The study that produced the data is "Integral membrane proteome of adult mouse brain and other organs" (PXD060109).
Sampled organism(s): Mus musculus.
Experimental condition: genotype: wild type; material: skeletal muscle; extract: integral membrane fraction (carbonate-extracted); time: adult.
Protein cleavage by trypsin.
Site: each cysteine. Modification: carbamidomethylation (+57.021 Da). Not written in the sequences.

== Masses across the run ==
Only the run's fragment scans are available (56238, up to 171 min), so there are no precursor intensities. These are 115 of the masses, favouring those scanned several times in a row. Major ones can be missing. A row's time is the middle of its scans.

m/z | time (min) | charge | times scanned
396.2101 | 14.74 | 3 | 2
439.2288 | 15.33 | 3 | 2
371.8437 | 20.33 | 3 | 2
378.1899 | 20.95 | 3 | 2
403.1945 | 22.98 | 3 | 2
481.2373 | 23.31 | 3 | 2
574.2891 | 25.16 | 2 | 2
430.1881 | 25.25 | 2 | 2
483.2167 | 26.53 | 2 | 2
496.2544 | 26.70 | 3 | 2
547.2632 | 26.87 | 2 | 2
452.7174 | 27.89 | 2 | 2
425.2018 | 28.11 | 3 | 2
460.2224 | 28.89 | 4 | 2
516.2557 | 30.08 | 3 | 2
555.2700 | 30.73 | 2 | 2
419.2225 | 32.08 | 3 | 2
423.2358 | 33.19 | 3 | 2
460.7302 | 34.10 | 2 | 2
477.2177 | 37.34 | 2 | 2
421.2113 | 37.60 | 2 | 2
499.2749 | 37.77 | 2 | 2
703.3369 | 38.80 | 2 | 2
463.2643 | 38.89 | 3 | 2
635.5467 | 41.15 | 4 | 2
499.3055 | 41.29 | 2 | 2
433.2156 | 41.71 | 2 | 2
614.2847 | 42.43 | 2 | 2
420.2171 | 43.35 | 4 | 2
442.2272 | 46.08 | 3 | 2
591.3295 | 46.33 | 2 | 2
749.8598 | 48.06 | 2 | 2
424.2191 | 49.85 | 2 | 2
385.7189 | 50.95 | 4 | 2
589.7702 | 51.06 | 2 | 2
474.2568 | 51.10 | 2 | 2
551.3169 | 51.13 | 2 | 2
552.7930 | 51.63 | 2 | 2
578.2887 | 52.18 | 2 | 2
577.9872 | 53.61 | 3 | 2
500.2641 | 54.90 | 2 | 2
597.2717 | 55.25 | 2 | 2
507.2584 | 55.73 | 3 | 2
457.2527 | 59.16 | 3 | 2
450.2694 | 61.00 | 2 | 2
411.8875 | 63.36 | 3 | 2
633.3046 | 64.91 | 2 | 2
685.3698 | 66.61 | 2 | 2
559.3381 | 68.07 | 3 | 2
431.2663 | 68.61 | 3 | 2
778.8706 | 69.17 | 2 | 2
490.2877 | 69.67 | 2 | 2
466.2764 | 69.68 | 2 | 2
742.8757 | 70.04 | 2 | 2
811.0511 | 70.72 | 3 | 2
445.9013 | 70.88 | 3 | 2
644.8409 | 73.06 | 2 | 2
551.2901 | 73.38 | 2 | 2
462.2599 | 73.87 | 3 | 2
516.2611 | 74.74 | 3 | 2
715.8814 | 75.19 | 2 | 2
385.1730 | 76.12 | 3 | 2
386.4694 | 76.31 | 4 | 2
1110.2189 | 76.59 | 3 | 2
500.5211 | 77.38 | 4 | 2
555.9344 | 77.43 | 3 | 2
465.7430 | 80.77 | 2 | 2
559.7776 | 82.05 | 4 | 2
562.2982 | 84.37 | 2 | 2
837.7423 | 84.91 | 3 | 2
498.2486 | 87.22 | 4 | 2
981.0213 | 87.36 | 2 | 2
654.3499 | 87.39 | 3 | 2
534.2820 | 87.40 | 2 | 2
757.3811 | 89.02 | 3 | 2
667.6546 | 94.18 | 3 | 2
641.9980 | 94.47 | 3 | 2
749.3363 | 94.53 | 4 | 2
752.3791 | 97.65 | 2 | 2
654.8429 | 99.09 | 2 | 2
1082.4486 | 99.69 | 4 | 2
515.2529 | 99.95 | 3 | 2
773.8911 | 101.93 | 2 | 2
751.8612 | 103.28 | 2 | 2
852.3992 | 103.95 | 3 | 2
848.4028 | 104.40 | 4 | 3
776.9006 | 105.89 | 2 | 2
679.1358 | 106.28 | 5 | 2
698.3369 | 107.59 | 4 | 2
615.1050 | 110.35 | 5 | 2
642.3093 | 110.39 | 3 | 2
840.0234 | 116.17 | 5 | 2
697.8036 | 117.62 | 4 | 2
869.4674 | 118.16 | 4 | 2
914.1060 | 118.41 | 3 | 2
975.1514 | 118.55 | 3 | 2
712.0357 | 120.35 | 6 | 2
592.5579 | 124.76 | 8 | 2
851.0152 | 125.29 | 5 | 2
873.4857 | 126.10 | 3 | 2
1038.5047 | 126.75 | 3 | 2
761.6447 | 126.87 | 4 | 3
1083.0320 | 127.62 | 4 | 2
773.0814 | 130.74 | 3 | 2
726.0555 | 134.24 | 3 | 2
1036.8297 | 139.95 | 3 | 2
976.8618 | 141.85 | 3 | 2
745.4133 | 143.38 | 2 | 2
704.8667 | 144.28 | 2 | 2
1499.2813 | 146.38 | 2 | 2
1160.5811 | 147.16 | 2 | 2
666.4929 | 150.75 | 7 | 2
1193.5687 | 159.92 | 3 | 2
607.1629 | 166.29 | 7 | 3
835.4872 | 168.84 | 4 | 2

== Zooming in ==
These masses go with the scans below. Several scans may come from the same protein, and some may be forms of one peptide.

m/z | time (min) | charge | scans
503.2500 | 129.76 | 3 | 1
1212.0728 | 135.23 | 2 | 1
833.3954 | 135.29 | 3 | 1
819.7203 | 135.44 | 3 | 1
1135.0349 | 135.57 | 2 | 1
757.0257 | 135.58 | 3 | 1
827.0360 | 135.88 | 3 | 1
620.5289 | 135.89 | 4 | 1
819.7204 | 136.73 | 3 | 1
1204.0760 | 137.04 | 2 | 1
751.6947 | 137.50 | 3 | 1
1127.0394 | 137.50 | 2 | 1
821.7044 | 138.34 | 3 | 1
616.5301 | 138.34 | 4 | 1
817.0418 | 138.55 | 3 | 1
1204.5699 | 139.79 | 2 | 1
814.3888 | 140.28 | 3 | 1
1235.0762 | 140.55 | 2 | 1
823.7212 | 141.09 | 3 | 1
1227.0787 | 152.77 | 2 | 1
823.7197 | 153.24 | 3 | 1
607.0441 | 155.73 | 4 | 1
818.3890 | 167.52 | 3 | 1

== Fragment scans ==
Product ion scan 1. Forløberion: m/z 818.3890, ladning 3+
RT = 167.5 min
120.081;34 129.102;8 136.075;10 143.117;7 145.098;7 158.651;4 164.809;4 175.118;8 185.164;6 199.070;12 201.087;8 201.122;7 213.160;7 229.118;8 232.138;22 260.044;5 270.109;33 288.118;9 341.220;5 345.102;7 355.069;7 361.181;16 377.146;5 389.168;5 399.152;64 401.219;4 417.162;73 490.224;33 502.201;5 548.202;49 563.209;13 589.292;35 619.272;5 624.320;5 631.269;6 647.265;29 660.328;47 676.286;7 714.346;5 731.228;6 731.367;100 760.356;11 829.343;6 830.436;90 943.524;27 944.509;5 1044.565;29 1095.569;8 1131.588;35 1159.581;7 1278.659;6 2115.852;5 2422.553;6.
Peak identities:
* 175.118 = y1+
* 232.138 = y2+
* 361.181 = y3+
* 490.224 = y4+
* 589.292 = y5+
* 660.328 = y6+
* 731.367 = y7+
* 830.436 = y8+
* 943.524 = y9+
* 1044.565 = y10+
* 1131.588 = y11+
* 1278.659 = y12+
* 201.087 = b2+
* 288.118 = b3+
* 417.162 = b4+
* 548.202 = b5+
* 647.265 = b6+
* 760.356 = b7+
* 714.346 = y7-NH3+
* 270.109 = b3-H2O+
* 399.152 = b4-H2O+
* 389.168 = a4+
* 619.272 = a6+
* 185.164 = int(VL-CO)
* 201.122 = int(VE-CO)
* 213.160 = int(VL)
* 229.118 = int(VE)
* 341.220 = int(VAAV)
* 345.102 = int(DDN)
* 377.146 = int(DNF)
* 120.081 = Imm-F
Candidates, best first:
* (fo)-TASEMVLADDNFSTIVAAVEEGR	90%
Protein: Sarcoplasmic/endoplasmic reticulum calcium ATPase 1 (Atp2a1, Q8R429) (or a close relative)

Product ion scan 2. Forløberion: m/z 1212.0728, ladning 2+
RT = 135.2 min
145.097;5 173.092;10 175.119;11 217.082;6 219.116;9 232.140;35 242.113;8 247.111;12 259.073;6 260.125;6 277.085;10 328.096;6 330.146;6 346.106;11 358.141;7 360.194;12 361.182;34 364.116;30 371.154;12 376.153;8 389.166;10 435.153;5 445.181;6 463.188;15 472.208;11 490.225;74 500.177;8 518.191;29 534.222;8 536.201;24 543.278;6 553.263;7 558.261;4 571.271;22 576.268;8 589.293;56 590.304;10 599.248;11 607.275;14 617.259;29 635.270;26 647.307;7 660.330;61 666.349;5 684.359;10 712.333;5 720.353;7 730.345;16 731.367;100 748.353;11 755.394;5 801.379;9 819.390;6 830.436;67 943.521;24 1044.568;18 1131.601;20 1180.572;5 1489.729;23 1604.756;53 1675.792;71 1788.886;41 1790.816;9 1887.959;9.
Relative to scan 1, the neutral mass is about 30.01 Da lighter. Recurring here: that scan's y4+, y5+, y6+, y7+, y8+, y9+, y10+ and y11+.
Peak identities:
* 175.119 = y1+
* 232.140 = y2+
* 361.182 = y3+
* 490.225 = y4+
* 589.293 = y5+
* 660.330 = y6+
* 731.367 = y7+
* 830.436 = y8+
* 943.521 = y9+
* 1044.568 = y10+
* 1131.601 = y11+
* 1489.729 = y14+
* 1604.756 = y15+
* 1675.792 = y16+
* 1788.886 = y17+
* 1887.959 = y18+
* 173.092 = b2+
* 260.125 = b3+
* 389.166 = b4+
* 536.201 = b5+
* 635.270 = b6+
* 748.353 = b7+
* 819.390 = b8+
* 242.113 = b3-H2O+
* 371.154 = b4-H2O+
* 518.191 = b5-H2O+
* 571.271 = b6-CH4SO+
* 617.259 = b6-H2O+
* 684.359 = b7-CH4SO+
* 730.345 = b7-H2O+
* 755.394 = b8-CH4SO+
* 801.379 = b8-H2O+
* 145.097 = a2+
* 607.275 = a6+
* 217.082 = int(SE)
* 219.116 = int(M(ox)V-CO)
* 247.111 = int(M(ox)V)
* 259.073 = int(EM(ox)-H2O)
* 277.085 = int(EM(ox))
* 346.106 = int(SEM(ox)-H2O)
* 358.141 = int(EM(ox)V-H2O)
* 360.194 = int(M(ox)VL)
* 364.116 = int(SEM(ox))
* 376.153 = int(EM(ox)V)
* 435.153 = int(ASEM(ox))
* 463.188 = int(SEM(ox)V)
Candidates, best first:
* TASEM(ox)VLADD(-h2o)NFSTIVAAVEEGR	85%
Protein: Sarcoplasmic/endoplasmic reticulum calcium ATPase 1 (Atp2a1, Q8R429) (or a close relative)

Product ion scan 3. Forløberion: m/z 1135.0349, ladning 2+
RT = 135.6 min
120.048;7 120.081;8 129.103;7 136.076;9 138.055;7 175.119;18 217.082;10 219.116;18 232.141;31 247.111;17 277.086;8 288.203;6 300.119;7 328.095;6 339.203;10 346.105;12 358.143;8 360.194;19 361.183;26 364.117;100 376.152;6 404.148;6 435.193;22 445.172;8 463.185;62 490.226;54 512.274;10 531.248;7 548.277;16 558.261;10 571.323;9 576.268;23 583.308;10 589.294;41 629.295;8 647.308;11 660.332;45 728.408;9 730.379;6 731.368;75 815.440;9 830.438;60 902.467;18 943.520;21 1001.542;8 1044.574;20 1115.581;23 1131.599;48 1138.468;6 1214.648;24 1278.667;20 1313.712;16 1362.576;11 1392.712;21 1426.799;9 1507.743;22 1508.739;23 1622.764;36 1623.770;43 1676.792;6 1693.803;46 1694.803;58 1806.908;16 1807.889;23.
Compared with scan 2, this peptide measures about 154.08 Da lighter. Recurring here: scan 2's y4+, y5+, y6+, y7+, y8+, y9+, y10+ and y11+.
Peak identities:
* 175.119 = y1+
* 232.141 = y2+
* 361.183 = y3+
* 490.226 = y4+
* 589.294 = y5+
* 660.332 = y6+
* 731.368 = y7+
* 830.438 = y8+
* 943.520 = y9+
* 1044.574 = y10+
* 1131.599 = y11+
* 1278.667 = y12+
* 1392.712 = y13+
* 1507.743 = y14+
* 1622.764 = y15+
* 1693.803 = y16+
* 217.082 = b2+
* 364.117 = b3+
* 463.185 = b4+
* 576.268 = b5+
* 647.308 = b6+
* 1138.468 = b10+
* 300.119 = b3-CH4SO+
* 346.105 = b3-H2O+
* 445.172 = b4-H2O+
* 512.274 = b5-CH4SO+
* 558.261 = b5-H2O+
* 583.308 = b6-CH4SO+
* 629.295 = b6-H2O+
* 435.193 = a4+
* 548.277 = a5+
* 219.116 = int(M(ox)V-CO)
* 247.111 = int(M(ox)V)
* 277.086 = int(EM(ox))
* 358.143 = int(EM(ox)V-H2O)
* 360.194 = int(M(ox)VL)
* 376.152 = int(EM(ox)V)
* 120.081 = Imm-F
* 1508.739 = y14+ iso1
* 1623.770 = y15+ iso1
* 1694.803 = y16+ iso1
Candidates, best first:
* SEM(ox)VLADDNFSTIVAAVEEGR	99%
Protein: Sarcoplasmic/endoplasmic reticulum calcium ATPase 1 (Atp2a1, Q8R429) (or a close relative)

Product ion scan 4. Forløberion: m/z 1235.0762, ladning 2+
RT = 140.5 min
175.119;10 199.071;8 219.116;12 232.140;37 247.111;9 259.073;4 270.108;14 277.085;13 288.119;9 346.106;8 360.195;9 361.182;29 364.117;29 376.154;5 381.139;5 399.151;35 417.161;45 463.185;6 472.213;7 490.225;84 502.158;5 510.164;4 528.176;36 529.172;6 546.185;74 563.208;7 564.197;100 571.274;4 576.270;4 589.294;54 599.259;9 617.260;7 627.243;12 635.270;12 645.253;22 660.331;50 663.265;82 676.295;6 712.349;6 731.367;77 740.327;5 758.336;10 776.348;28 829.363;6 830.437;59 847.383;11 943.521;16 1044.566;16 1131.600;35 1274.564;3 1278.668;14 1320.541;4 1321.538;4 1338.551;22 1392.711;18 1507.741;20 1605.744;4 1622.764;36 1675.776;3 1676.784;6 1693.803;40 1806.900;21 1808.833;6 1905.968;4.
Compared with scan 1, this peptide measures about 15.99 Da heavier. Shared peaks include scan 1's y5+, y6+, y7+, y8+, y9+, y10+, y11+ and y12+. Moved by the same mass: scan 1's b5+ to 564.197, b6+ to 663.265, b7+ to 776.348.
Peak identities:
* 175.119 = y1+
* 232.140 = y2+
* 361.182 = y3+
* 490.225 = y4+
* 589.294 = y5+
* 660.331 = y6+
* 731.367 = y7+
* 830.437 = y8+
* 943.521 = y9+
* 1044.566 = y10+
* 1131.600 = y11+
* 1278.668 = y12+
* 1392.711 = y13+
* 1507.741 = y14+
* 1622.764 = y15+
* 1693.803 = y16+
* 1806.900 = y17+
* 1905.968 = y18+
* 288.119 = b3+
* 417.161 = b4+
* 564.197 = b5+
* 663.265 = b6+
* 776.348 = b7+
* 847.383 = b8+
* 1338.551 = b12+
* 472.213 = y4-H2O+
* 1605.744 = y15-NH3+
* 1676.784 = y16-NH3+
* 270.108 = b3-H2O+
* 399.151 = b4-H2O+
* 546.185 = b5-H2O+
* 645.253 = b6-H2O+
* 712.349 = b7-CH4SO+
* 758.336 = b7-H2O+
* 1320.541 = b12-H2O+
* 635.270 = a6+
* 219.116 = int(M(ox)V-CO)
* 247.111 = int(M(ox)V)
* 259.073 = int(EM(ox)-H2O)
* 277.085 = int(EM(ox))
* 346.106 = int(SEM(ox)-H2O)
* 360.195 = int(M(ox)VL)
* 364.117 = int(SEM(ox))
* 376.154 = int(EM(ox)V)
* 463.185 = int(SEM(ox)V)
* 1321.538 = b12-H2O+ iso1
Candidates, best first:
* (fo)-TASEM(ox)VLADDNFSTIVAAVEEGR	85%
Protein: Sarcoplasmic/endoplasmic reticulum calcium ATPase 1 (Atp2a1, Q8R429) (or a close relative)

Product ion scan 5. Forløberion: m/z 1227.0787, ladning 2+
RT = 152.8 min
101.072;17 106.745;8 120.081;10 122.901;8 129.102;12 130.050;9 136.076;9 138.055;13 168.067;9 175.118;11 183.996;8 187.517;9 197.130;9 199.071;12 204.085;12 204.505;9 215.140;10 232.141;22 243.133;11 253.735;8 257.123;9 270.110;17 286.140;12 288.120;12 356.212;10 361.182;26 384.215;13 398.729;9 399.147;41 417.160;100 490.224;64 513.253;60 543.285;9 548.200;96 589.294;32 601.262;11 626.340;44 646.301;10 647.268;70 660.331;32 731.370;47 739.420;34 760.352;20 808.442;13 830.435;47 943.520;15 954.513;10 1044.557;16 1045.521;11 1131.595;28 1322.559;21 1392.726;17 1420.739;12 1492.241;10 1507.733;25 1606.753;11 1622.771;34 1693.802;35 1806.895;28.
Same neutral mass as scan 1, at another charge, but 15 min earlier. The peaks in common include that scan's y4+, y5+, y6+, y7+, y8+, y9+, y10+ and y11+.
Peak identities:
* 175.118 = y1+
* 232.141 = y2+
* 361.182 = y3+
* 490.224 = y4+
* 589.294 = y5+
* 660.331 = y6+
* 731.370 = y7+
* 830.435 = y8+
* 943.520 = y9+
* 1044.557 = y10+
* 1131.595 = y11+
* 1392.726 = y13+
* 1507.733 = y14+
* 1622.771 = y15+
* 1693.802 = y16+
* 1806.895 = y17+
* 130.050 = b1+
* 288.120 = b3+
* 417.160 = b4+
* 548.200 = b5+
* 647.268 = b6+
* 760.352 = b7+
* 1322.559 = b12+
* 270.110 = b3-H2O+
* 399.147 = b4-H2O+
* 197.130 = int(TI-H2O)
* 215.140 = int(TI)
* 120.081 = Imm-F
Candidates, best first:
* (fo)-TASEMVLADDNFSTIVAAVEEGR	90%
Protein: Sarcoplasmic/endoplasmic reticulum calcium ATPase 1 (Atp2a1, Q8R429) (or a close relative)

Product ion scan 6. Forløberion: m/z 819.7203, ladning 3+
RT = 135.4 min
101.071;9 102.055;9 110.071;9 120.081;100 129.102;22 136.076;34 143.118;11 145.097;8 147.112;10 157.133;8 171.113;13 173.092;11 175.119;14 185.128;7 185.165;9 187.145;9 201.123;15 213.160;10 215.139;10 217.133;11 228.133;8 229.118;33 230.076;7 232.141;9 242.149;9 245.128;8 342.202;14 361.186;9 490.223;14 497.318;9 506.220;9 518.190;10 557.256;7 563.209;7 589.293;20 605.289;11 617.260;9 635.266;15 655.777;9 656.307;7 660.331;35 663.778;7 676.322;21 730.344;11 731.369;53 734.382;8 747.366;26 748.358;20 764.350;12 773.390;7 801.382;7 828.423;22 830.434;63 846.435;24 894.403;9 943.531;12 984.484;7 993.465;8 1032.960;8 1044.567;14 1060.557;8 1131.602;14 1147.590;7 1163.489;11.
Relative to scan 1, this peptide measures about 3.99 Da heavier. Shared peaks include that scan's y4+, y5+, y6+, y7+, y8+, y9+, y10+ and y11+. Shifted by that mass: scan 1's b7+ to 764.350.
Peak identities:
* 175.119 = y1+
* 232.141 = y2+
* 361.186 = y3+
* 490.223 = y4+
* 589.293 = y5+
* 660.331 = y6+
* 731.369 = y7+
* 830.434 = y8+
* 943.531 = y9+
* 1044.567 = y10+
* 1131.602 = y11+
* 173.092 = b2+
* 764.350 = b7+
* 145.097 = a2+
* 143.118 = int(VA-CO)
* 157.133 = int(LA-CO)
* 171.113 = int(VA)
* 185.128 = int(LA)
* 185.165 = int(VL-CO)
* 187.145 = int(TI-CO)
* 201.123 = int(VE-CO)
* 213.160 = int(VL)
* 215.139 = int(TI)
* 229.118 = int(VE)
* 230.076 = int(DN)
* 242.149 = int(VAA)
* 102.055 = Imm-E
* 120.081 = Imm-F
Candidates, best first:
* TASEM(diox)VLADDNFSTIVAAVEEGR	85%
Protein: Sarcoplasmic/endoplasmic reticulum calcium ATPase 1 (Atp2a1, Q8R429) (or a close relative)

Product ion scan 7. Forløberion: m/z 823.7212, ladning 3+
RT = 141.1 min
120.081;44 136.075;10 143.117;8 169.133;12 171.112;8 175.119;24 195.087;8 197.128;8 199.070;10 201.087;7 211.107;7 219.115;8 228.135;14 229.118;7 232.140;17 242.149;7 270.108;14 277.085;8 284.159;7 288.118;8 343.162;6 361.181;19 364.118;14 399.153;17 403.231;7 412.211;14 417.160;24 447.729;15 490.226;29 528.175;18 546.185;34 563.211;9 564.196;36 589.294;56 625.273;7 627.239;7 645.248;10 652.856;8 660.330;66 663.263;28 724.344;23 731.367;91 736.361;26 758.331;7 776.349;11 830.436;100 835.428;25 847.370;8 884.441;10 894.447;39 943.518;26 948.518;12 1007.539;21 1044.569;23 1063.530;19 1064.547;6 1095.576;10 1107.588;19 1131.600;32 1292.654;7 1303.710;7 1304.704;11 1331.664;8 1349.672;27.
Same neutral mass as scan 4, in a different charge state. Shared peaks include that scan's y4+, y5+, y6+, y7+, y8+, y9+, y10+ and y11+.
Peak identities:
* 175.119 = y1+
* 232.140 = y2+
* 361.181 = y3+
* 490.226 = y4+
* 589.294 = y5+
* 660.330 = y6+
* 731.367 = y7+
* 830.436 = y8+
* 943.518 = y9+
* 1044.569 = y10+
* 1131.600 = y11+
* 201.087 = b2+
* 288.118 = b3+
* 417.160 = b4+
* 564.196 = b5+
* 663.263 = b6+
* 776.349 = b7+
* 270.108 = b3-H2O+
* 399.153 = b4-H2O+
* 546.185 = b5-H2O+
* 645.248 = b6-H2O+
* 758.331 = b7-H2O+
* 143.117 = int(VA-CO)
* 171.112 = int(VA)
* 211.107 = int(VE-H2O)
* 229.118 = int(VE)
* 242.149 = int(VAA)
* 277.085 = int(EM(ox))
* 364.118 = int(SEM(ox))
* 120.081 = Imm-F
Candidates, best first:
* (fo)-TASEM(ox)VLADDNFSTIVAAVEEGR	85%
Protein: Sarcoplasmic/endoplasmic reticulum calcium ATPase 1 (Atp2a1, Q8R429) (or a close relative)

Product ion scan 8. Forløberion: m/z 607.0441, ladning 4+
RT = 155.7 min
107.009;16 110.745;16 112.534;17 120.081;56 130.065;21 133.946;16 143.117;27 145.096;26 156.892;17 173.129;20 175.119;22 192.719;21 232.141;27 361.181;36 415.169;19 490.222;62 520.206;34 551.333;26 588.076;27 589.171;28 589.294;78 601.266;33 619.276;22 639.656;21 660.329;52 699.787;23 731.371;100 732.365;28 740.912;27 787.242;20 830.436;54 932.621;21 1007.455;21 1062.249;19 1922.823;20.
Compared with scan 5, this peptide measures about 28.00 Da lighter. Recurring here: that scan's y1+, y2+, y3+, y4+, y5+, y6+, y7+ and y8+. Moved by the same mass: that scan's b5+ to 520.206, b6+ to 619.276, b7+ to 732.365.
Peak identities:
* 175.119 = y1+
* 232.141 = y2+
* 361.181 = y3+
* 490.222 = y4+
* 589.294 = y5+
* 660.329 = y6+
* 731.371 = y7+
* 830.436 = y8+
* 520.206 = b5+
* 619.276 = b6+
* 732.365 = b7+
* 601.266 = b6-H2O+
* 145.096 = a2+
* 120.081 = Imm-F
Candidates, best first:
* TASEMVLADDNFSTIVAAVEEGR	99%
Protein: Sarcoplasmic/endoplasmic reticulum calcium ATPase 1 (Atp2a1, Q8R429) (or a close relative)

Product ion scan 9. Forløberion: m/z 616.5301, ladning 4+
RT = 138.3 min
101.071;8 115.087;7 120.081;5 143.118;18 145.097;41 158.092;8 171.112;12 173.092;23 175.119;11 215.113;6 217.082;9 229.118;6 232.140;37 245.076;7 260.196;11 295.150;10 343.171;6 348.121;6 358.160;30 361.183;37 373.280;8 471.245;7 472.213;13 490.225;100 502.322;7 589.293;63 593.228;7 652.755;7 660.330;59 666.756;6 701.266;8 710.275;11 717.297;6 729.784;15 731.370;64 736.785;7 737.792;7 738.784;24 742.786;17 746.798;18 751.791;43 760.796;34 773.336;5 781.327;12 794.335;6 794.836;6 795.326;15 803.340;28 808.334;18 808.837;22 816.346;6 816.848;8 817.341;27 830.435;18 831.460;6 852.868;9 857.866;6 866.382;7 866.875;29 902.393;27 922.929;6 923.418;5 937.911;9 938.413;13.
Against scan 8, this peptide measures about 37.94 Da heavier. Shared peaks include scan 8's y1+, y2+, y3+, y4+, y5+, y6+, y7+ and y8+.
Peak identities:
* 175.119 = y1+
* 232.140 = y2+
* 361.183 = y3+
* 490.225 = y4+
* 589.293 = y5+
* 295.150 = y5++
* 660.330 = y6+
* 731.370 = y7+
* 830.435 = y8+
* 866.382 = y16++
* 173.092 = b2+
* 158.092 = y1-NH3+
* 215.113 = y2-NH3+
* 343.171 = y3-H2O+
* 472.213 = y4-H2O+
* 857.866 = y16-NH3++
* 145.097 = a2+
* 143.118 = int(VA-CO)
* 171.112 = int(VA)
* 217.082 = int(SE)
* 229.118 = int(VE)
* 348.121 = int(SEM)
* 358.160 = int(VEE)
* 120.081 = Imm-F
Candidates, best first:
* TASEMVLADDNFSTIVAAVEEGR, carrying a calcium ion in place of two protons (+37.947 Da) at an undetermined site	90%
Protein: Sarcoplasmic/endoplasmic reticulum calcium ATPase 1 (Atp2a1, Q8R429) (or a close relative)

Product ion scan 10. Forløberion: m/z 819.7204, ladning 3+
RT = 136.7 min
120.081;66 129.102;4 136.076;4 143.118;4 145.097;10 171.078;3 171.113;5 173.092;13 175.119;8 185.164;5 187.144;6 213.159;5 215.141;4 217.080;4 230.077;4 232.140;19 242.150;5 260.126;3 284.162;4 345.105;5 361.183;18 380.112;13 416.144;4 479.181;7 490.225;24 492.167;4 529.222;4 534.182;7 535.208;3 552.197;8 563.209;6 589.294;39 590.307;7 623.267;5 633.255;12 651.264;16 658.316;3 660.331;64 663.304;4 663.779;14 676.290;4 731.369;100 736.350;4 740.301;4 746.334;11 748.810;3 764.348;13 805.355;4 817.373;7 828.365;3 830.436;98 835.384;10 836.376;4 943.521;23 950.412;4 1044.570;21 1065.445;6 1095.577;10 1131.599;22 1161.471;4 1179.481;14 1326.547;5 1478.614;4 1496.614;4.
The same precursor as scan 6. The peaks in common include scan 6's y4+, y5+, y6+, y7+, y8+, y9+, y10+ and y11+.
Peak identities:
* 175.119 = y1+
* 232.140 = y2+
* 361.183 = y3+
* 490.225 = y4+
* 589.294 = y5+
* 660.331 = y6+
* 731.369 = y7+
* 830.436 = y8+
* 943.521 = y9+
* 1044.570 = y10+
* 1131.599 = y11+
* 173.092 = b2+
* 260.126 = b3+
* 552.197 = b5+
* 651.264 = b6+
* 764.348 = b7+
* 835.384 = b8+
* 950.412 = b9+
* 1065.445 = b10+
* 1179.481 = b11+
* 1326.547 = b12+
* 534.182 = b5-H2O+
* 633.255 = b6-H2O+
* 746.334 = b7-H2O+
* 817.373 = b8-H2O+
* 1161.471 = b11-H2O+
* 1496.614 = b14-H2O+
* 145.097 = a2+
* 623.267 = a6+
* 736.350 = a7+
* 143.118 = int(VA-CO)
* 171.113 = int(VA)
* 185.164 = int(VL-CO)
* 187.144 = int(TI-CO)
* 213.159 = int(VL)
* 215.141 = int(TI)
* 217.080 = int(SE)
* 230.077 = int(DN)
* 242.150 = int(VAA)
* 345.105 = int(DDN)
* 380.112 = int(SEM(diox))
* 416.144 = int(ADDN)
* 479.181 = int(SEM(diox)V)
* 120.081 = Imm-F
Candidates, best first:
* TASEM(diox)VLADDNFSTIVAAVEEGR	90%
Protein: Sarcoplasmic/endoplasmic reticulum calcium ATPase 1 (Atp2a1, Q8R429) (or a close relative)

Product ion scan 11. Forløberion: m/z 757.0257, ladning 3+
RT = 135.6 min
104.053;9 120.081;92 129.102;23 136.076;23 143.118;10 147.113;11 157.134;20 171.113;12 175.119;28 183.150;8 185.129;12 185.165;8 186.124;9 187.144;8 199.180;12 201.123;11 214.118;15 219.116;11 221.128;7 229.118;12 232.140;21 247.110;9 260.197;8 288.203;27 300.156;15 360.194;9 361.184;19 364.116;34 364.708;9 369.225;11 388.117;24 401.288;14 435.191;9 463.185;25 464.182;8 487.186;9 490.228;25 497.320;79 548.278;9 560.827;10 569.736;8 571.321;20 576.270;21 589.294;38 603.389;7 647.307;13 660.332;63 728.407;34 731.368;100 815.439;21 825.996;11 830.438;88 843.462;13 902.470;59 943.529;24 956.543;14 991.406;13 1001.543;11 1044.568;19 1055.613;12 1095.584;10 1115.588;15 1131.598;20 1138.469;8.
Same neutral mass as scan 3, in a different charge state and at about the same time. Recurring here: scan 3's y4+, y5+, y6+, y7+, y8+, y9+, y10+ and y11+.
Peak identities:
* 175.119 = y1+
* 232.140 = y2+
* 361.184 = y3+
* 490.228 = y4+
* 589.294 = y5+
* 660.332 = y6+
* 731.368 = y7+
* 830.438 = y8+
* 943.529 = y9+
* 1044.568 = y10+
* 1131.598 = y11+
* 364.116 = b3+
* 463.185 = b4+
* 576.270 = b5+
* 647.307 = b6+
* 991.406 = b9+
* 1138.469 = b10+
* 435.191 = a4+
* 548.278 = a5+
* 143.118 = int(VA-CO)
* 157.134 = int(LA-CO)
* 171.113 = int(VA)
* 185.129 = int(LA)
* 201.123 = int(VE-CO)
* 219.116 = int(M(ox)V-CO)
* 229.118 = int(VE)
* 247.110 = int(M(ox)V)
* 300.156 = int(LAD)
* 360.194 = int(M(ox)VL)
* 104.053 = Imm-M
* 120.081 = Imm-F
Candidates, best first:
* SEM(ox)VLADDNFSTIVAAVEEGR	99%
Protein: Sarcoplasmic/endoplasmic reticulum calcium ATPase 1 (Atp2a1, Q8R429) (or a close relative)

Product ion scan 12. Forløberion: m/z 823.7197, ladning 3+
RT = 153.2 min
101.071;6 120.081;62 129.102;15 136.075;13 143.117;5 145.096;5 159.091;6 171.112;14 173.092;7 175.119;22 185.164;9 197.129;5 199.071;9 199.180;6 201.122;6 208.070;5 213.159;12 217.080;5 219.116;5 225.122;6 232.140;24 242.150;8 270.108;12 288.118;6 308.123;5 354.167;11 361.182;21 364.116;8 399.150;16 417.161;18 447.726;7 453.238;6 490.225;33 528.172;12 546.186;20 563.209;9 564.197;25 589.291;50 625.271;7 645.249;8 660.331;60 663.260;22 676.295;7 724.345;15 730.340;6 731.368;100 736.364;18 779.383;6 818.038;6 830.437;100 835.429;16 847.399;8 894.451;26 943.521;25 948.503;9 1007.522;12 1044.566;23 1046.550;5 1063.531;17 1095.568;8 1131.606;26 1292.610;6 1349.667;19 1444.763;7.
Peak identities:
* 175.119 = y1+
* 232.140 = y2+
* 361.182 = y3+
* 490.225 = y4+
* 589.291 = y5+
* 660.331 = y6+
* 731.368 = y7+
* 830.437 = y8+
* 943.521 = y9+
* 1044.566 = y10+
* 1131.606 = y11+
* 288.118 = b3+
* 417.161 = b4+
* 564.197 = b5+
* 663.260 = b6+
* 270.108 = b3-H2O+
* 399.150 = b4-H2O+
* 546.186 = b5-H2O+
* 645.249 = b6-H2O+
* 173.092 = a2+
* 818.038 = p-NH3+++
* 143.117 = int(VA-CO)
* 171.112 = int(VA)
* 185.164 = int(VL-CO)
* 199.071 = int(SE-H2O)
* 213.159 = int(VL)
* 217.080 = int(SE)
* 242.150 = int(VAA)
* 364.116 = int(SEM(ox))
* 120.081 = Imm-F
Candidates, best first:
* (fo)-TASEM(ox)VLADDNFSTIVAAVEEGR	45%
* TAS(fo)EM(ox)VLADDNFSTIVAAVEEGR	40%
The site of the modification is ambiguous.
Protein: Sarcoplasmic/endoplasmic reticulum calcium ATPase 1 (Atp2a1, Q8R429) (or a close relative)

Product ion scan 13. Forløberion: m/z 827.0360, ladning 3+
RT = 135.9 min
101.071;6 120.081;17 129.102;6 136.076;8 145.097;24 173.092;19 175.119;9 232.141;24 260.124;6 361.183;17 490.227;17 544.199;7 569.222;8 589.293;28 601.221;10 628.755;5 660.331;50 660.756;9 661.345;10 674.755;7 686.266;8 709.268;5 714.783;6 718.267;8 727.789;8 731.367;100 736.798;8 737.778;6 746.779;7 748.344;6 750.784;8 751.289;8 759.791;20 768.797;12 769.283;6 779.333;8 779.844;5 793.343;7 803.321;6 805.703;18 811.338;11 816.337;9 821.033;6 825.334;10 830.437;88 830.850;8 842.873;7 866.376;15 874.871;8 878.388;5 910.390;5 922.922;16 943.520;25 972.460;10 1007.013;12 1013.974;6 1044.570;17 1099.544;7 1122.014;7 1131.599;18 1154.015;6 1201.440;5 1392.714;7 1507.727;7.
Compared with scan 9, this peptide measures about 15.99 Da heavier. The peaks in common include scan 9's y2+, y3+, y4+, y5+, y6+, y7+, y8+ and y16++.
Peak identities:
* 175.119 = y1+
* 232.141 = y2+
* 361.183 = y3+
* 490.227 = y4+
* 589.293 = y5+
* 660.331 = y6+
* 731.367 = y7+
* 830.437 = y8+
* 943.520 = y9+
* 1044.570 = y10+
* 1131.599 = y11+
* 1392.714 = y13+
* 1507.727 = y14+
* 866.376 = y16++
* 922.922 = y17++
* 972.460 = y18++
* 1154.015 = y21++
* 173.092 = b2+
* 260.124 = b3+
* 1201.440 = b11+
* 1122.014 = y21-CH4SO++
* 145.097 = a2+
* 805.703 = p-CH4SO+++
* 821.033 = p-H2O+++
* 120.081 = Imm-F
Candidates, best first:
* TASEM(ox)VLADDNFSTIVAAVEEGR, carrying a calcium ion in place of two protons (+37.947 Da) at an undetermined site	90%
Protein: Sarcoplasmic/endoplasmic reticulum calcium ATPase 1 (Atp2a1, Q8R429) (or a close relative)

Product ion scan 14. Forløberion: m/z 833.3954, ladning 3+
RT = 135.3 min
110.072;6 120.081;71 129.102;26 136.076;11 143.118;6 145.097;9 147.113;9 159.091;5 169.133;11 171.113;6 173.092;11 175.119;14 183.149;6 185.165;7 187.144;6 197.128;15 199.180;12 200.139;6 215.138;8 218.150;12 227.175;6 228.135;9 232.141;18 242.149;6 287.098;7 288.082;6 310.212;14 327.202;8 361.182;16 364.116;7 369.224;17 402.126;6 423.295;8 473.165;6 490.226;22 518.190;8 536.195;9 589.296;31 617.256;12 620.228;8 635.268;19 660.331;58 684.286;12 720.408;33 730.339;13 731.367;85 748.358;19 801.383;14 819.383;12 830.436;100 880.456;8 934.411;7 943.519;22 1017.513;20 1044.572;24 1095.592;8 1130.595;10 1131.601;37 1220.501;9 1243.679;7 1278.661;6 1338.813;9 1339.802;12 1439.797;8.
Peak identities: nothing assigned
Candidates, best first: no confident match

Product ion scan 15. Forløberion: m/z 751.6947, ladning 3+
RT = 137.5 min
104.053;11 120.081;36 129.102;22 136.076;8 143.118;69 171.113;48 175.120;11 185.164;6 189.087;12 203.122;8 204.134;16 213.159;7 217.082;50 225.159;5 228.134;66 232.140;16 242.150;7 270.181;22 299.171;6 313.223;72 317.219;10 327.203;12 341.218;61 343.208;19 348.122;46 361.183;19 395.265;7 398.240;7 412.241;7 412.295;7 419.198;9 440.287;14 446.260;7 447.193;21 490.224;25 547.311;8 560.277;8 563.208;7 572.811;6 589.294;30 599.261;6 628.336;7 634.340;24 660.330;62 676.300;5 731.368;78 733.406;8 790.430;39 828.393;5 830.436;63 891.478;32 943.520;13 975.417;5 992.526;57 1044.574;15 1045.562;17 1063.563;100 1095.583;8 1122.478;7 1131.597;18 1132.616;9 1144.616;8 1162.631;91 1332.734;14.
Compared with scan 3, this peptide measures about 15.99 Da lighter. Recurring here: that scan's y4+, y5+, y6+, y7+, y8+, y9+, y10+ and y11+. Shifted by that mass: scan 3's b3+ to 348.122, b4+ to 447.193, b5+ to 560.277, b10+ to 1122.478.
Peak identities:
* 175.120 = y1+
* 232.140 = y2+
* 361.183 = y3+
* 490.224 = y4+
* 589.294 = y5+
* 660.330 = y6+
* 731.368 = y7+
* 830.436 = y8+
* 943.520 = y9+
* 1044.574 = y10+
* 1131.597 = y11+
* 217.082 = b2+
* 348.122 = b3+
* 447.193 = b4+
* 560.277 = b5+
* 975.417 = b9+
* 1122.478 = b10+
* 189.087 = a2+
* 419.198 = a4+
* 242.150 = int(VAA)
* 341.218 = int(VAAV)
* 104.053 = Imm-M
* 120.081 = Imm-F
Candidates, best first:
* SEMVLADDNFSTIVAAVEEGR	99%
Protein: Sarcoplasmic/endoplasmic reticulum calcium ATPase 1 (Atp2a1, Q8R429) (or a close relative)

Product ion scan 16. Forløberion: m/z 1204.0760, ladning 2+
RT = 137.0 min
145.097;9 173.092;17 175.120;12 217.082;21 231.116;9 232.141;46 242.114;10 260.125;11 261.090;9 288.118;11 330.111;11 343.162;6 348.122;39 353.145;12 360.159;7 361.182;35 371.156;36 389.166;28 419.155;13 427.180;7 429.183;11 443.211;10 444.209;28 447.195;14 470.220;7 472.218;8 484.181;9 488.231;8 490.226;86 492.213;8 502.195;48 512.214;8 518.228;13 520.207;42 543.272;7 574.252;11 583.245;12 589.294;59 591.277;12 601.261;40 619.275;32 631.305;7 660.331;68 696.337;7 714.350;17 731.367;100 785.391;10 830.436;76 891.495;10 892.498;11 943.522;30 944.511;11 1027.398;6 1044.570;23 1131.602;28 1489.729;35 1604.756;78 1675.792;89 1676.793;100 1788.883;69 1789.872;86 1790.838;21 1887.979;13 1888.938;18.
Against scan 2, this peptide measures about 15.99 Da lighter. Shared peaks include that scan's y8+, y9+, y10+, y11+, y14+, y15+, y16+ and y17+. Moved by the same mass: that scan's b5+ to 520.207, b6+ to 619.275.
Peak identities:
* 175.120 = y1+
* 232.141 = y2+
* 361.182 = y3+
* 490.226 = y4+
* 589.294 = y5+
* 660.331 = y6+
* 731.367 = y7+
* 830.436 = y8+
* 943.522 = y9+
* 1044.570 = y10+
* 1131.602 = y11+
* 1489.729 = y14+
* 1604.756 = y15+
* 1675.792 = y16+
* 1788.883 = y17+
* 173.092 = b2+
* 260.125 = b3+
* 389.166 = b4+
* 520.207 = b5+
* 619.275 = b6+
* 1676.793 = b16+
* 472.218 = y4-H2O+
* 242.114 = b3-H2O+
* 371.156 = b4-H2O+
* 502.195 = b5-H2O+
* 601.261 = b6-H2O+
* 714.350 = b7-H2O+
* 785.391 = b8-H2O+
* 145.097 = a2+
* 492.213 = a5+
* 591.277 = a6+
* 217.082 = int(SE)
* 231.116 = int(MV)
* 261.090 = int(EM)
* 288.118 = int(ASE)
* 330.111 = int(SEM-H2O)
* 348.122 = int(SEM)
* 360.159 = int(EMV)
* 447.195 = int(SEMV)
* 1789.872 = y17+ iso1
Candidates, best first:
* TASEMVLADD(-h2o)NFSTIVAAVEEGR	85%
Protein: Sarcoplasmic/endoplasmic reticulum calcium ATPase 1 (Atp2a1, Q8R429) (or a close relative)

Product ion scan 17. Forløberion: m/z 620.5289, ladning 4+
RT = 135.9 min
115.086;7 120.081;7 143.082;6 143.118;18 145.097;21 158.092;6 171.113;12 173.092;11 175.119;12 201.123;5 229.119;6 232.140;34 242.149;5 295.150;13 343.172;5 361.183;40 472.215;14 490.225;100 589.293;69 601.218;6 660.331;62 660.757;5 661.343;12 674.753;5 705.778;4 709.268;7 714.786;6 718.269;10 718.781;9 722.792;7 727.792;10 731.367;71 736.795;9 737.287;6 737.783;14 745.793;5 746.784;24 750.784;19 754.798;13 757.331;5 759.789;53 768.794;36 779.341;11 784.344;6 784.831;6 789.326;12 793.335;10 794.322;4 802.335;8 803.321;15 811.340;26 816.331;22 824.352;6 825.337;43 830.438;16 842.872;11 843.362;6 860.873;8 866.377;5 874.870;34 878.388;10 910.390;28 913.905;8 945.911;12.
Peak identities:
* 175.119 = y1+
* 232.140 = y2+
* 361.183 = y3+
* 490.225 = y4+
* 589.293 = y5+
* 295.150 = y5++
* 660.331 = y6+
* 731.367 = y7+
* 830.438 = y8+
* 866.377 = y16++
* 173.092 = b2+
* 158.092 = y1-NH3+
* 343.172 = y3-H2O+
* 472.215 = y4-H2O+
* 145.097 = a2+
* 115.086 = int(AA-CO)
* 143.082 = int(AA)
* 143.118 = int(VA-CO)
* 171.113 = int(VA)
* 201.123 = int(VE-CO)
* 229.119 = int(VE)
* 242.149 = int(VAA)
* 120.081 = Imm-F
Candidates, best first:
* TASEM(ox)VLADDNFSTIVAAVEEGR, carrying a calcium ion in place of two protons (+37.947 Da) at an undetermined site	40%
Protein: Sarcoplasmic/endoplasmic reticulum calcium ATPase 1 (Atp2a1, Q8R429) (or a close relative), if the peptide is right

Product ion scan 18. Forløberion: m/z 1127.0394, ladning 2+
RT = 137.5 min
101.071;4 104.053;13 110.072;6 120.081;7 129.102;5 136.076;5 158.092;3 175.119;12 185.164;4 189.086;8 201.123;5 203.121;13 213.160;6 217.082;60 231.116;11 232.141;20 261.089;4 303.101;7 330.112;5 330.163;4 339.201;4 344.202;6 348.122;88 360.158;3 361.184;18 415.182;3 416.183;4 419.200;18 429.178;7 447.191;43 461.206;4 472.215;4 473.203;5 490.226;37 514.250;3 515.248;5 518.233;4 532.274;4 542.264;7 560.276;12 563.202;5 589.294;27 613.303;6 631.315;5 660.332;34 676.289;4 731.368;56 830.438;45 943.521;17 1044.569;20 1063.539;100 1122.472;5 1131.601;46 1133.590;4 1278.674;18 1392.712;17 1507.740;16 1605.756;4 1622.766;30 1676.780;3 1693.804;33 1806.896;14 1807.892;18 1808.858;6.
The same neutral mass as scan 15, at another charge and at about the same time. Recurring here: that scan's y4+, y5+, y6+, y7+, y8+, y9+, y10+ and y11+.
Peak identities:
* 175.119 = y1+
* 232.141 = y2+
* 361.184 = y3+
* 490.226 = y4+
* 589.294 = y5+
* 660.332 = y6+
* 731.368 = y7+
* 830.438 = y8+
* 943.521 = y9+
* 1044.569 = y10+
* 1131.601 = y11+
* 1278.674 = y12+
* 1392.712 = y13+
* 1507.740 = y14+
* 1622.766 = y15+
* 1693.804 = y16+
* 1806.896 = y17+
* 217.082 = b2+
* 348.122 = b3+
* 447.191 = b4+
* 560.276 = b5+
* 631.315 = b6+
* 1122.472 = b10+
* 158.092 = y1-NH3+
* 472.215 = y4-H2O+
* 473.203 = y4-NH3+
* 1676.780 = y16-NH3+
* 330.112 = b3-H2O+
* 429.178 = b4-H2O+
* 542.264 = b5-H2O+
* 613.303 = b6-H2O+
* 189.086 = a2+
* 185.164 = int(VL-CO)
* 203.121 = int(MV-CO)
* 213.160 = int(VL)
* 231.116 = int(MV)
* 261.089 = int(EM)
* 344.202 = int(MVL)
* 360.158 = int(EMV)
* 415.182 = int(LADD)
* 104.053 = Imm-M
* 120.081 = Imm-F
* 1807.892 = y17+ iso1
Candidates, best first:
* SEMVLADDNFSTIVAAVEEGR	99%
Protein: Sarcoplasmic/endoplasmic reticulum calcium ATPase 1 (Atp2a1, Q8R429) (or a close relative)

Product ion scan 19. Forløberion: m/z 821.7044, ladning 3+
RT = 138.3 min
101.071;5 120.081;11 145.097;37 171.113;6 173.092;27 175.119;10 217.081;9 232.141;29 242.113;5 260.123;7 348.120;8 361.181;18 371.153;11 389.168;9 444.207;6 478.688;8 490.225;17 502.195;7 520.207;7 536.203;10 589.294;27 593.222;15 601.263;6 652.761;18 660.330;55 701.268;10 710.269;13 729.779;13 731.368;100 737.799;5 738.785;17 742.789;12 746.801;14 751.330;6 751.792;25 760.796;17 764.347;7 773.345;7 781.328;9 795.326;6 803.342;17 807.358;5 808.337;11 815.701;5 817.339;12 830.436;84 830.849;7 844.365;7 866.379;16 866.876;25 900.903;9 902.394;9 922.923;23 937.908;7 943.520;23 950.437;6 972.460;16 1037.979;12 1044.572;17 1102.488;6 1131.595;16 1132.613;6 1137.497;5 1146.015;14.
Same neutral mass as scan 9, at another charge and at about the same time. A modification may sit on another residue here, which would move the fragments between the two sites. Shared peaks include that scan's y2+, y3+, y4+, y5+, y6+, y7+, y8+ and y16++.
Peak identities:
* 175.119 = y1+
* 232.141 = y2+
* 361.181 = y3+
* 490.225 = y4+
* 589.294 = y5+
* 660.330 = y6+
* 731.368 = y7+
* 830.436 = y8+
* 943.520 = y9+
* 1044.572 = y10+
* 1131.595 = y11+
* 830.849 = y15++
* 866.379 = y16++
* 922.923 = y17++
* 972.460 = y18++
* 1037.979 = y19++
* 1102.488 = y20++
* 1146.015 = y21++
* 764.347 = y21+++
* 173.092 = b2+
* 260.123 = b3+
* 389.168 = b4+
* 520.207 = b5+
* 1137.497 = y21-NH3++
* 242.113 = b3-H2O+
* 371.153 = b4-H2O+
* 502.195 = b5-H2O+
* 601.263 = b6-H2O+
* 145.097 = a2+
* 815.701 = p-H2O+++
* 171.113 = int(VA)
* 217.081 = int(SE)
* 348.120 = int(SEM)
* 120.081 = Imm-F
* 866.876 = y16++ iso1
Candidates, best first:
* TASEMVLADDNFSTIVAAVEEGR with a calcium ion in place of two protons (+37.947 Da); the site is not settled	90%
Protein: Sarcoplasmic/endoplasmic reticulum calcium ATPase 1 (Atp2a1, Q8R429) (or a close relative)

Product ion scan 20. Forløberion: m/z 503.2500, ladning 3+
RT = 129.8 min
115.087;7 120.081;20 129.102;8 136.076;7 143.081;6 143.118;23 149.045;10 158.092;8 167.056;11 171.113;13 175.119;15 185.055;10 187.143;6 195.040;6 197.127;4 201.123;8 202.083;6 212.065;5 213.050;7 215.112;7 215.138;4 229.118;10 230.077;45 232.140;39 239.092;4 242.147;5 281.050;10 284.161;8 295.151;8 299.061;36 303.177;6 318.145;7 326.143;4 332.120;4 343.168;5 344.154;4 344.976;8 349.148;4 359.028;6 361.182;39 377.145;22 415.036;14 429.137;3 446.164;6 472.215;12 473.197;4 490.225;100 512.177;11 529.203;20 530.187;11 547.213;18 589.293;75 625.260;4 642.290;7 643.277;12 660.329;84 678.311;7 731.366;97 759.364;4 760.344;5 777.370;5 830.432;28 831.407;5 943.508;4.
Compared with scan 15, this peptide measures about 745.33 Da lighter. The peaks in common include that scan's y1+, y2+, y3+, y4+, y5+, y6+, y7+ and y8+. Moved by the same mass: scan 15's b9+ to 230.077 (b2+ here), b10+ to 377.145 (b3+ here).
Peak identities:
* 175.119 = y1+
* 232.140 = y2+
* 361.182 = y3+
* 490.225 = y4+
* 589.293 = y5+
* 295.151 = y5++
* 660.329 = y6+
* 731.366 = y7+
* 830.432 = y8+
* 230.077 = b2+
* 377.145 = b3+
* 678.311 = b6+
* 777.370 = b7+
* 158.092 = y1-NH3+
* 215.112 = y2-NH3+
* 344.154 = y3-NH3+
* 472.215 = y4-H2O+
* 473.197 = y4-NH3+
* 212.065 = b2-H2O+
* 213.050 = b2-NH3+
* 446.164 = b4-H2O+
* 547.213 = b5-H2O+
* 759.364 = b7-H2O+
* 760.344 = b7-NH3+
* 202.083 = a2+
* 349.148 = a3+
* 115.087 = int(AA-CO)
* 143.081 = int(AA)
* 143.118 = int(VA-CO)
* 171.113 = int(VA)
* 187.143 = int(TI-CO)
* 197.127 = int(TI-H2O)
* 201.123 = int(VE-CO)
* 215.138 = int(TI)
* 229.118 = int(VE)
* 242.147 = int(VAA)
* 120.081 = Imm-F
Candidates, best first:
* DNFSTIVAAVEEGR	99%
Protein: Sarcoplasmic/endoplasmic reticulum calcium ATPase 1 (Atp2a1, Q8R429) (or a close relative)

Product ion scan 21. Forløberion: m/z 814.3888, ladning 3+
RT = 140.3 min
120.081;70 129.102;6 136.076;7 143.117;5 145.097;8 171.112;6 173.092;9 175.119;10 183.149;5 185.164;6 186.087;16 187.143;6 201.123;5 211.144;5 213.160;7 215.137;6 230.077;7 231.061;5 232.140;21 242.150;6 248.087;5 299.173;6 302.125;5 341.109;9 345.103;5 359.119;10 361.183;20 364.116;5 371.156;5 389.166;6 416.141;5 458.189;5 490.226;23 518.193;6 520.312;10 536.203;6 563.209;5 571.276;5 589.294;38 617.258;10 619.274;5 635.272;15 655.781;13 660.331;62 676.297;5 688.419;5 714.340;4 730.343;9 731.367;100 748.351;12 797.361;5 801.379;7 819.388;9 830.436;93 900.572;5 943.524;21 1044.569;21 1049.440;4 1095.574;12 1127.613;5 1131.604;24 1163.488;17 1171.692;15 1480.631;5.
Relative to scan 8, the neutral mass is about 16.00 Da heavier. The peaks in common include that scan's y1+, y2+, y3+, y4+, y5+, y6+, y7+ and y8+. Shifted by that mass: scan 8's b5+ to 536.203, b6+ to 635.272, b7+ to 748.351.
Peak identities:
* 175.119 = y1+
* 232.140 = y2+
* 361.183 = y3+
* 490.226 = y4+
* 589.294 = y5+
* 660.331 = y6+
* 731.367 = y7+
* 830.436 = y8+
* 943.524 = y9+
* 1044.569 = y10+
* 1131.604 = y11+
* 173.092 = b2+
* 389.166 = b4+
* 536.203 = b5+
* 635.272 = b6+
* 748.351 = b7+
* 819.388 = b8+
* 1049.440 = b10+
* 1163.488 = b11+
* 714.340 = y7-NH3+
* 371.156 = b4-H2O+
* 518.193 = b5-H2O+
* 617.258 = b6-H2O+
* 730.343 = b7-H2O+
* 801.379 = b8-H2O+
* 1480.631 = b14-H2O+
* 145.097 = a2+
* 143.117 = int(VA-CO)
* 171.112 = int(VA)
* 185.164 = int(VL-CO)
* 187.143 = int(TI-CO)
* 213.160 = int(VL)
* 215.137 = int(TI)
* 230.077 = int(DN)
* 231.061 = int(DD)
* 242.150 = int(VAA)
* 345.103 = int(DDN)
* 364.116 = int(SEM(ox))
* 416.141 = int(ADDN)
* 120.081 = Imm-F
Candidates, best first:
* TASEM(ox)VLADDNFSTIVAAVEEGR	99%
Protein: Sarcoplasmic/endoplasmic reticulum calcium ATPase 1 (Atp2a1, Q8R429) (or a close relative)

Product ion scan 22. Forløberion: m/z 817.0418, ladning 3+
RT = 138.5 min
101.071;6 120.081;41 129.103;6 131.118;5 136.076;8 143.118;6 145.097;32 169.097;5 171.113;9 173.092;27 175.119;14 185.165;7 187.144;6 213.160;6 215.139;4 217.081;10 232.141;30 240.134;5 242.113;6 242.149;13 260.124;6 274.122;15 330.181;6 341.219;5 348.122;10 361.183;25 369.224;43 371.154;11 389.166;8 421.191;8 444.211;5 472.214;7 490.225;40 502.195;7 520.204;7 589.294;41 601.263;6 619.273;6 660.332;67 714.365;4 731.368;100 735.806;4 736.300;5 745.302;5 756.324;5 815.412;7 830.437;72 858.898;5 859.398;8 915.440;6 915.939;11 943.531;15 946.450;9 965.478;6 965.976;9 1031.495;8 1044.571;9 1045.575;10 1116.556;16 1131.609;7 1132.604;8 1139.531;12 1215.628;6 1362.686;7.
Compared with scan 8, this peptide measures about 23.96 Da heavier. Recurring here: that scan's y1+, y2+, y3+, y4+, y5+, y6+, y7+ and y8+.
Peak identities:
* 175.119 = y1+
* 232.141 = y2+
* 361.183 = y3+
* 490.225 = y4+
* 589.294 = y5+
* 660.332 = y6+
* 731.368 = y7+
* 830.437 = y8+
* 1044.571 = y10+
* 1131.609 = y11+
* 173.092 = b2+
* 260.124 = b3+
* 389.166 = b4+
* 520.204 = b5+
* 619.273 = b6+
* 472.214 = y4-H2O+
* 242.113 = b3-H2O+
* 371.154 = b4-H2O+
* 502.195 = b5-H2O+
* 601.263 = b6-H2O+
* 145.097 = a2+
* 143.118 = int(VA-CO)
* 171.113 = int(VA)
* 185.165 = int(VL-CO)
* 187.144 = int(TI-CO)
* 213.160 = int(VL)
* 215.139 = int(TI)
* 217.081 = int(SE)
* 242.149 = int(VAA)
* 341.219 = int(VAAV)
* 348.122 = int(SEM)
* 120.081 = Imm-F
* 1045.575 = y10+ iso1
* 1132.604 = y11+ iso1
Candidates, best first:
* TASEMVLADDNFSTIVAAVEEGR + an aluminium ion in place of three protons (+23.958 Da) (site open)	90%
Protein: Sarcoplasmic/endoplasmic reticulum calcium ATPase 1 (Atp2a1, Q8R429) (or a close relative)

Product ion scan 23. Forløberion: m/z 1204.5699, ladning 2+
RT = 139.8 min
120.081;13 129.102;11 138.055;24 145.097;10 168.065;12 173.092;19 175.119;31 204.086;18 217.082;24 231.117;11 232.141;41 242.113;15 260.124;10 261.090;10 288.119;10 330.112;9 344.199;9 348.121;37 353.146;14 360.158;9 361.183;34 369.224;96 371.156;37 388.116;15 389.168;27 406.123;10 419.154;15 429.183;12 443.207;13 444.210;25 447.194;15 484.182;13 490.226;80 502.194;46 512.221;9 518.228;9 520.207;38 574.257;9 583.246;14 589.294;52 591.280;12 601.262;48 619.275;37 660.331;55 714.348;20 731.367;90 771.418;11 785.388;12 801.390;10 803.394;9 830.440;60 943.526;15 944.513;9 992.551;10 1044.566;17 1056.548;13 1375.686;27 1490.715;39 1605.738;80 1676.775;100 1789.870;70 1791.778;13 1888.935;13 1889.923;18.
Compared with scan 8, this peptide measures about 17.02 Da lighter. Recurring here: that scan's y1+, y2+, y3+, y4+, y5+, y6+, y7+ and y8+.
Peak identities:
* 175.119 = y1+
* 232.141 = y2+
* 361.183 = y3+
* 490.226 = y4+
* 589.294 = y5+
* 660.331 = y6+
* 731.367 = y7+
* 830.440 = y8+
* 943.526 = y9+
* 1044.566 = y10+
* 1375.686 = y13+
* 1490.715 = y14+
* 1605.738 = y15+
* 1676.775 = y16+
* 1789.870 = y17+
* 1888.935 = y18+
* 173.092 = b2+
* 260.124 = b3+
* 389.168 = b4+
* 520.207 = b5+
* 619.275 = b6+
* 803.394 = b8+
* 242.113 = b3-H2O+
* 371.156 = b4-H2O+
* 502.194 = b5-H2O+
* 601.262 = b6-H2O+
* 714.348 = b7-H2O+
* 785.388 = b8-H2O+
* 145.097 = a2+
* 591.280 = a6+
* 217.082 = int(SE)
* 231.117 = int(MV)
* 261.090 = int(EM)
* 288.119 = int(ASE)
* 330.112 = int(SEM-H2O)
* 344.199 = int(MVL)
* 348.121 = int(SEM)
* 360.158 = int(EMV)
* 447.194 = int(SEMV)
* 120.081 = Imm-F
* 1889.923 = y18+ iso1
Candidates, best first:
* TASEMVLADDN(-nh3)FSTIVAAVEEGR	70%
Protein: Sarcoplasmic/endoplasmic reticulum calcium ATPase 1 (Atp2a1, Q8R429) (or a close relative), if the peptide is right

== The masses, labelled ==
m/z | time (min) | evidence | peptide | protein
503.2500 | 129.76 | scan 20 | DNFSTIVAAVEEGR | Atp2a1 (or a close relative)
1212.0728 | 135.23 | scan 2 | TASEM(ox)VLADD(-h2o)NFSTIVAAVEEGR | Atp2a1 (or a close relative)
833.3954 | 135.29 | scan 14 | no label | -
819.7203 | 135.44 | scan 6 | TASEM(diox)VLADDNFSTIVAAVEEGR | Atp2a1 (or a close relative)
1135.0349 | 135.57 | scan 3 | SEM(ox)VLADDNFSTIVAAVEEGR | Atp2a1 (or a close relative)
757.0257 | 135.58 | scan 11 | SEM(ox)VLADDNFSTIVAAVEEGR | Atp2a1 (or a close relative)
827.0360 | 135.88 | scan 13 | TASEM(ox)VLADDNFSTIVAAVEEGR with a calcium ion in place of two protons (+37.947 Da); the site is not settled | Atp2a1 (or a close relative)
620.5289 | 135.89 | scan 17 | TASEM(ox)VLADDNFSTIVAAVEEGR with a calcium ion in place of two protons (+37.947 Da); the site is not settled (only a guess) | Atp2a1 (or a close relative), if the peptide is right
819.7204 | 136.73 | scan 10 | TASEM(diox)VLADDNFSTIVAAVEEGR | Atp2a1 (or a close relative)
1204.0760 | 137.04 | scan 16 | TASEMVLADD(-h2o)NFSTIVAAVEEGR | Atp2a1 (or a close relative)
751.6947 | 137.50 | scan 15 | SEMVLADDNFSTIVAAVEEGR | Atp2a1 (or a close relative)
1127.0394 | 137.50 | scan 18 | SEMVLADDNFSTIVAAVEEGR | Atp2a1 (or a close relative)
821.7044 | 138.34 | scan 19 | TASEMVLADDNFSTIVAAVEEGR, carrying a calcium ion in place of two protons (+37.947 Da) at an undetermined site | Atp2a1 (or a close relative)
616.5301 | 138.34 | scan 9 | TASEMVLADDNFSTIVAAVEEGR with a calcium ion in place of two protons (+37.947 Da) (unlocalised) | Atp2a1 (or a close relative)
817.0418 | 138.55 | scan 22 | TASEMVLADDNFSTIVAAVEEGR plus an aluminium ion in place of three protons (+23.958 Da), site not determined | Atp2a1 (or a close relative)
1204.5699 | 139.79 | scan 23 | TASEMVLADDN(-nh3)FSTIVAAVEEGR (uncertain) | Atp2a1 (or a close relative), if the peptide is right
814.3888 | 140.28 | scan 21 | TASEM(ox)VLADDNFSTIVAAVEEGR | Atp2a1 (or a close relative)
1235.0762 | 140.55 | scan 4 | (fo)-TASEM(ox)VLADDNFSTIVAAVEEGR | Atp2a1 (or a close relative)
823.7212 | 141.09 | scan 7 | (fo)-TASEM(ox)VLADDNFSTIVAAVEEGR | Atp2a1 (or a close relative)
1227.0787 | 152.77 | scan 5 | (fo)-TASEMVLADDNFSTIVAAVEEGR | Atp2a1 (or a close relative)
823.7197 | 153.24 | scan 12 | (fo)-TASEM(ox)VLADDNFSTIVAAVEEGR (site uncertain) | Atp2a1 (or a close relative)
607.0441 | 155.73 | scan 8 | TASEMVLADDNFSTIVAAVEEGR | Atp2a1 (or a close relative)
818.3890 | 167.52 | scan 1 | (fo)-TASEMVLADDNFSTIVAAVEEGR | Atp2a1 (or a close relative)

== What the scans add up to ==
- Scans 1, 2, 3, 4, 5, 6, 7, 8, 9, 10, 11, 12, 13, 15, 16, 18, 19, 20, 21 and 22: 3 peptides of Sarcoplasmic/endoplasmic reticulum calcium ATPase 1 (Atp2a1, Q8R429). These scans cover residues 729-751 of its 994 residues. Each could also come from a close relative. Scans 17 and 23 may belong here too.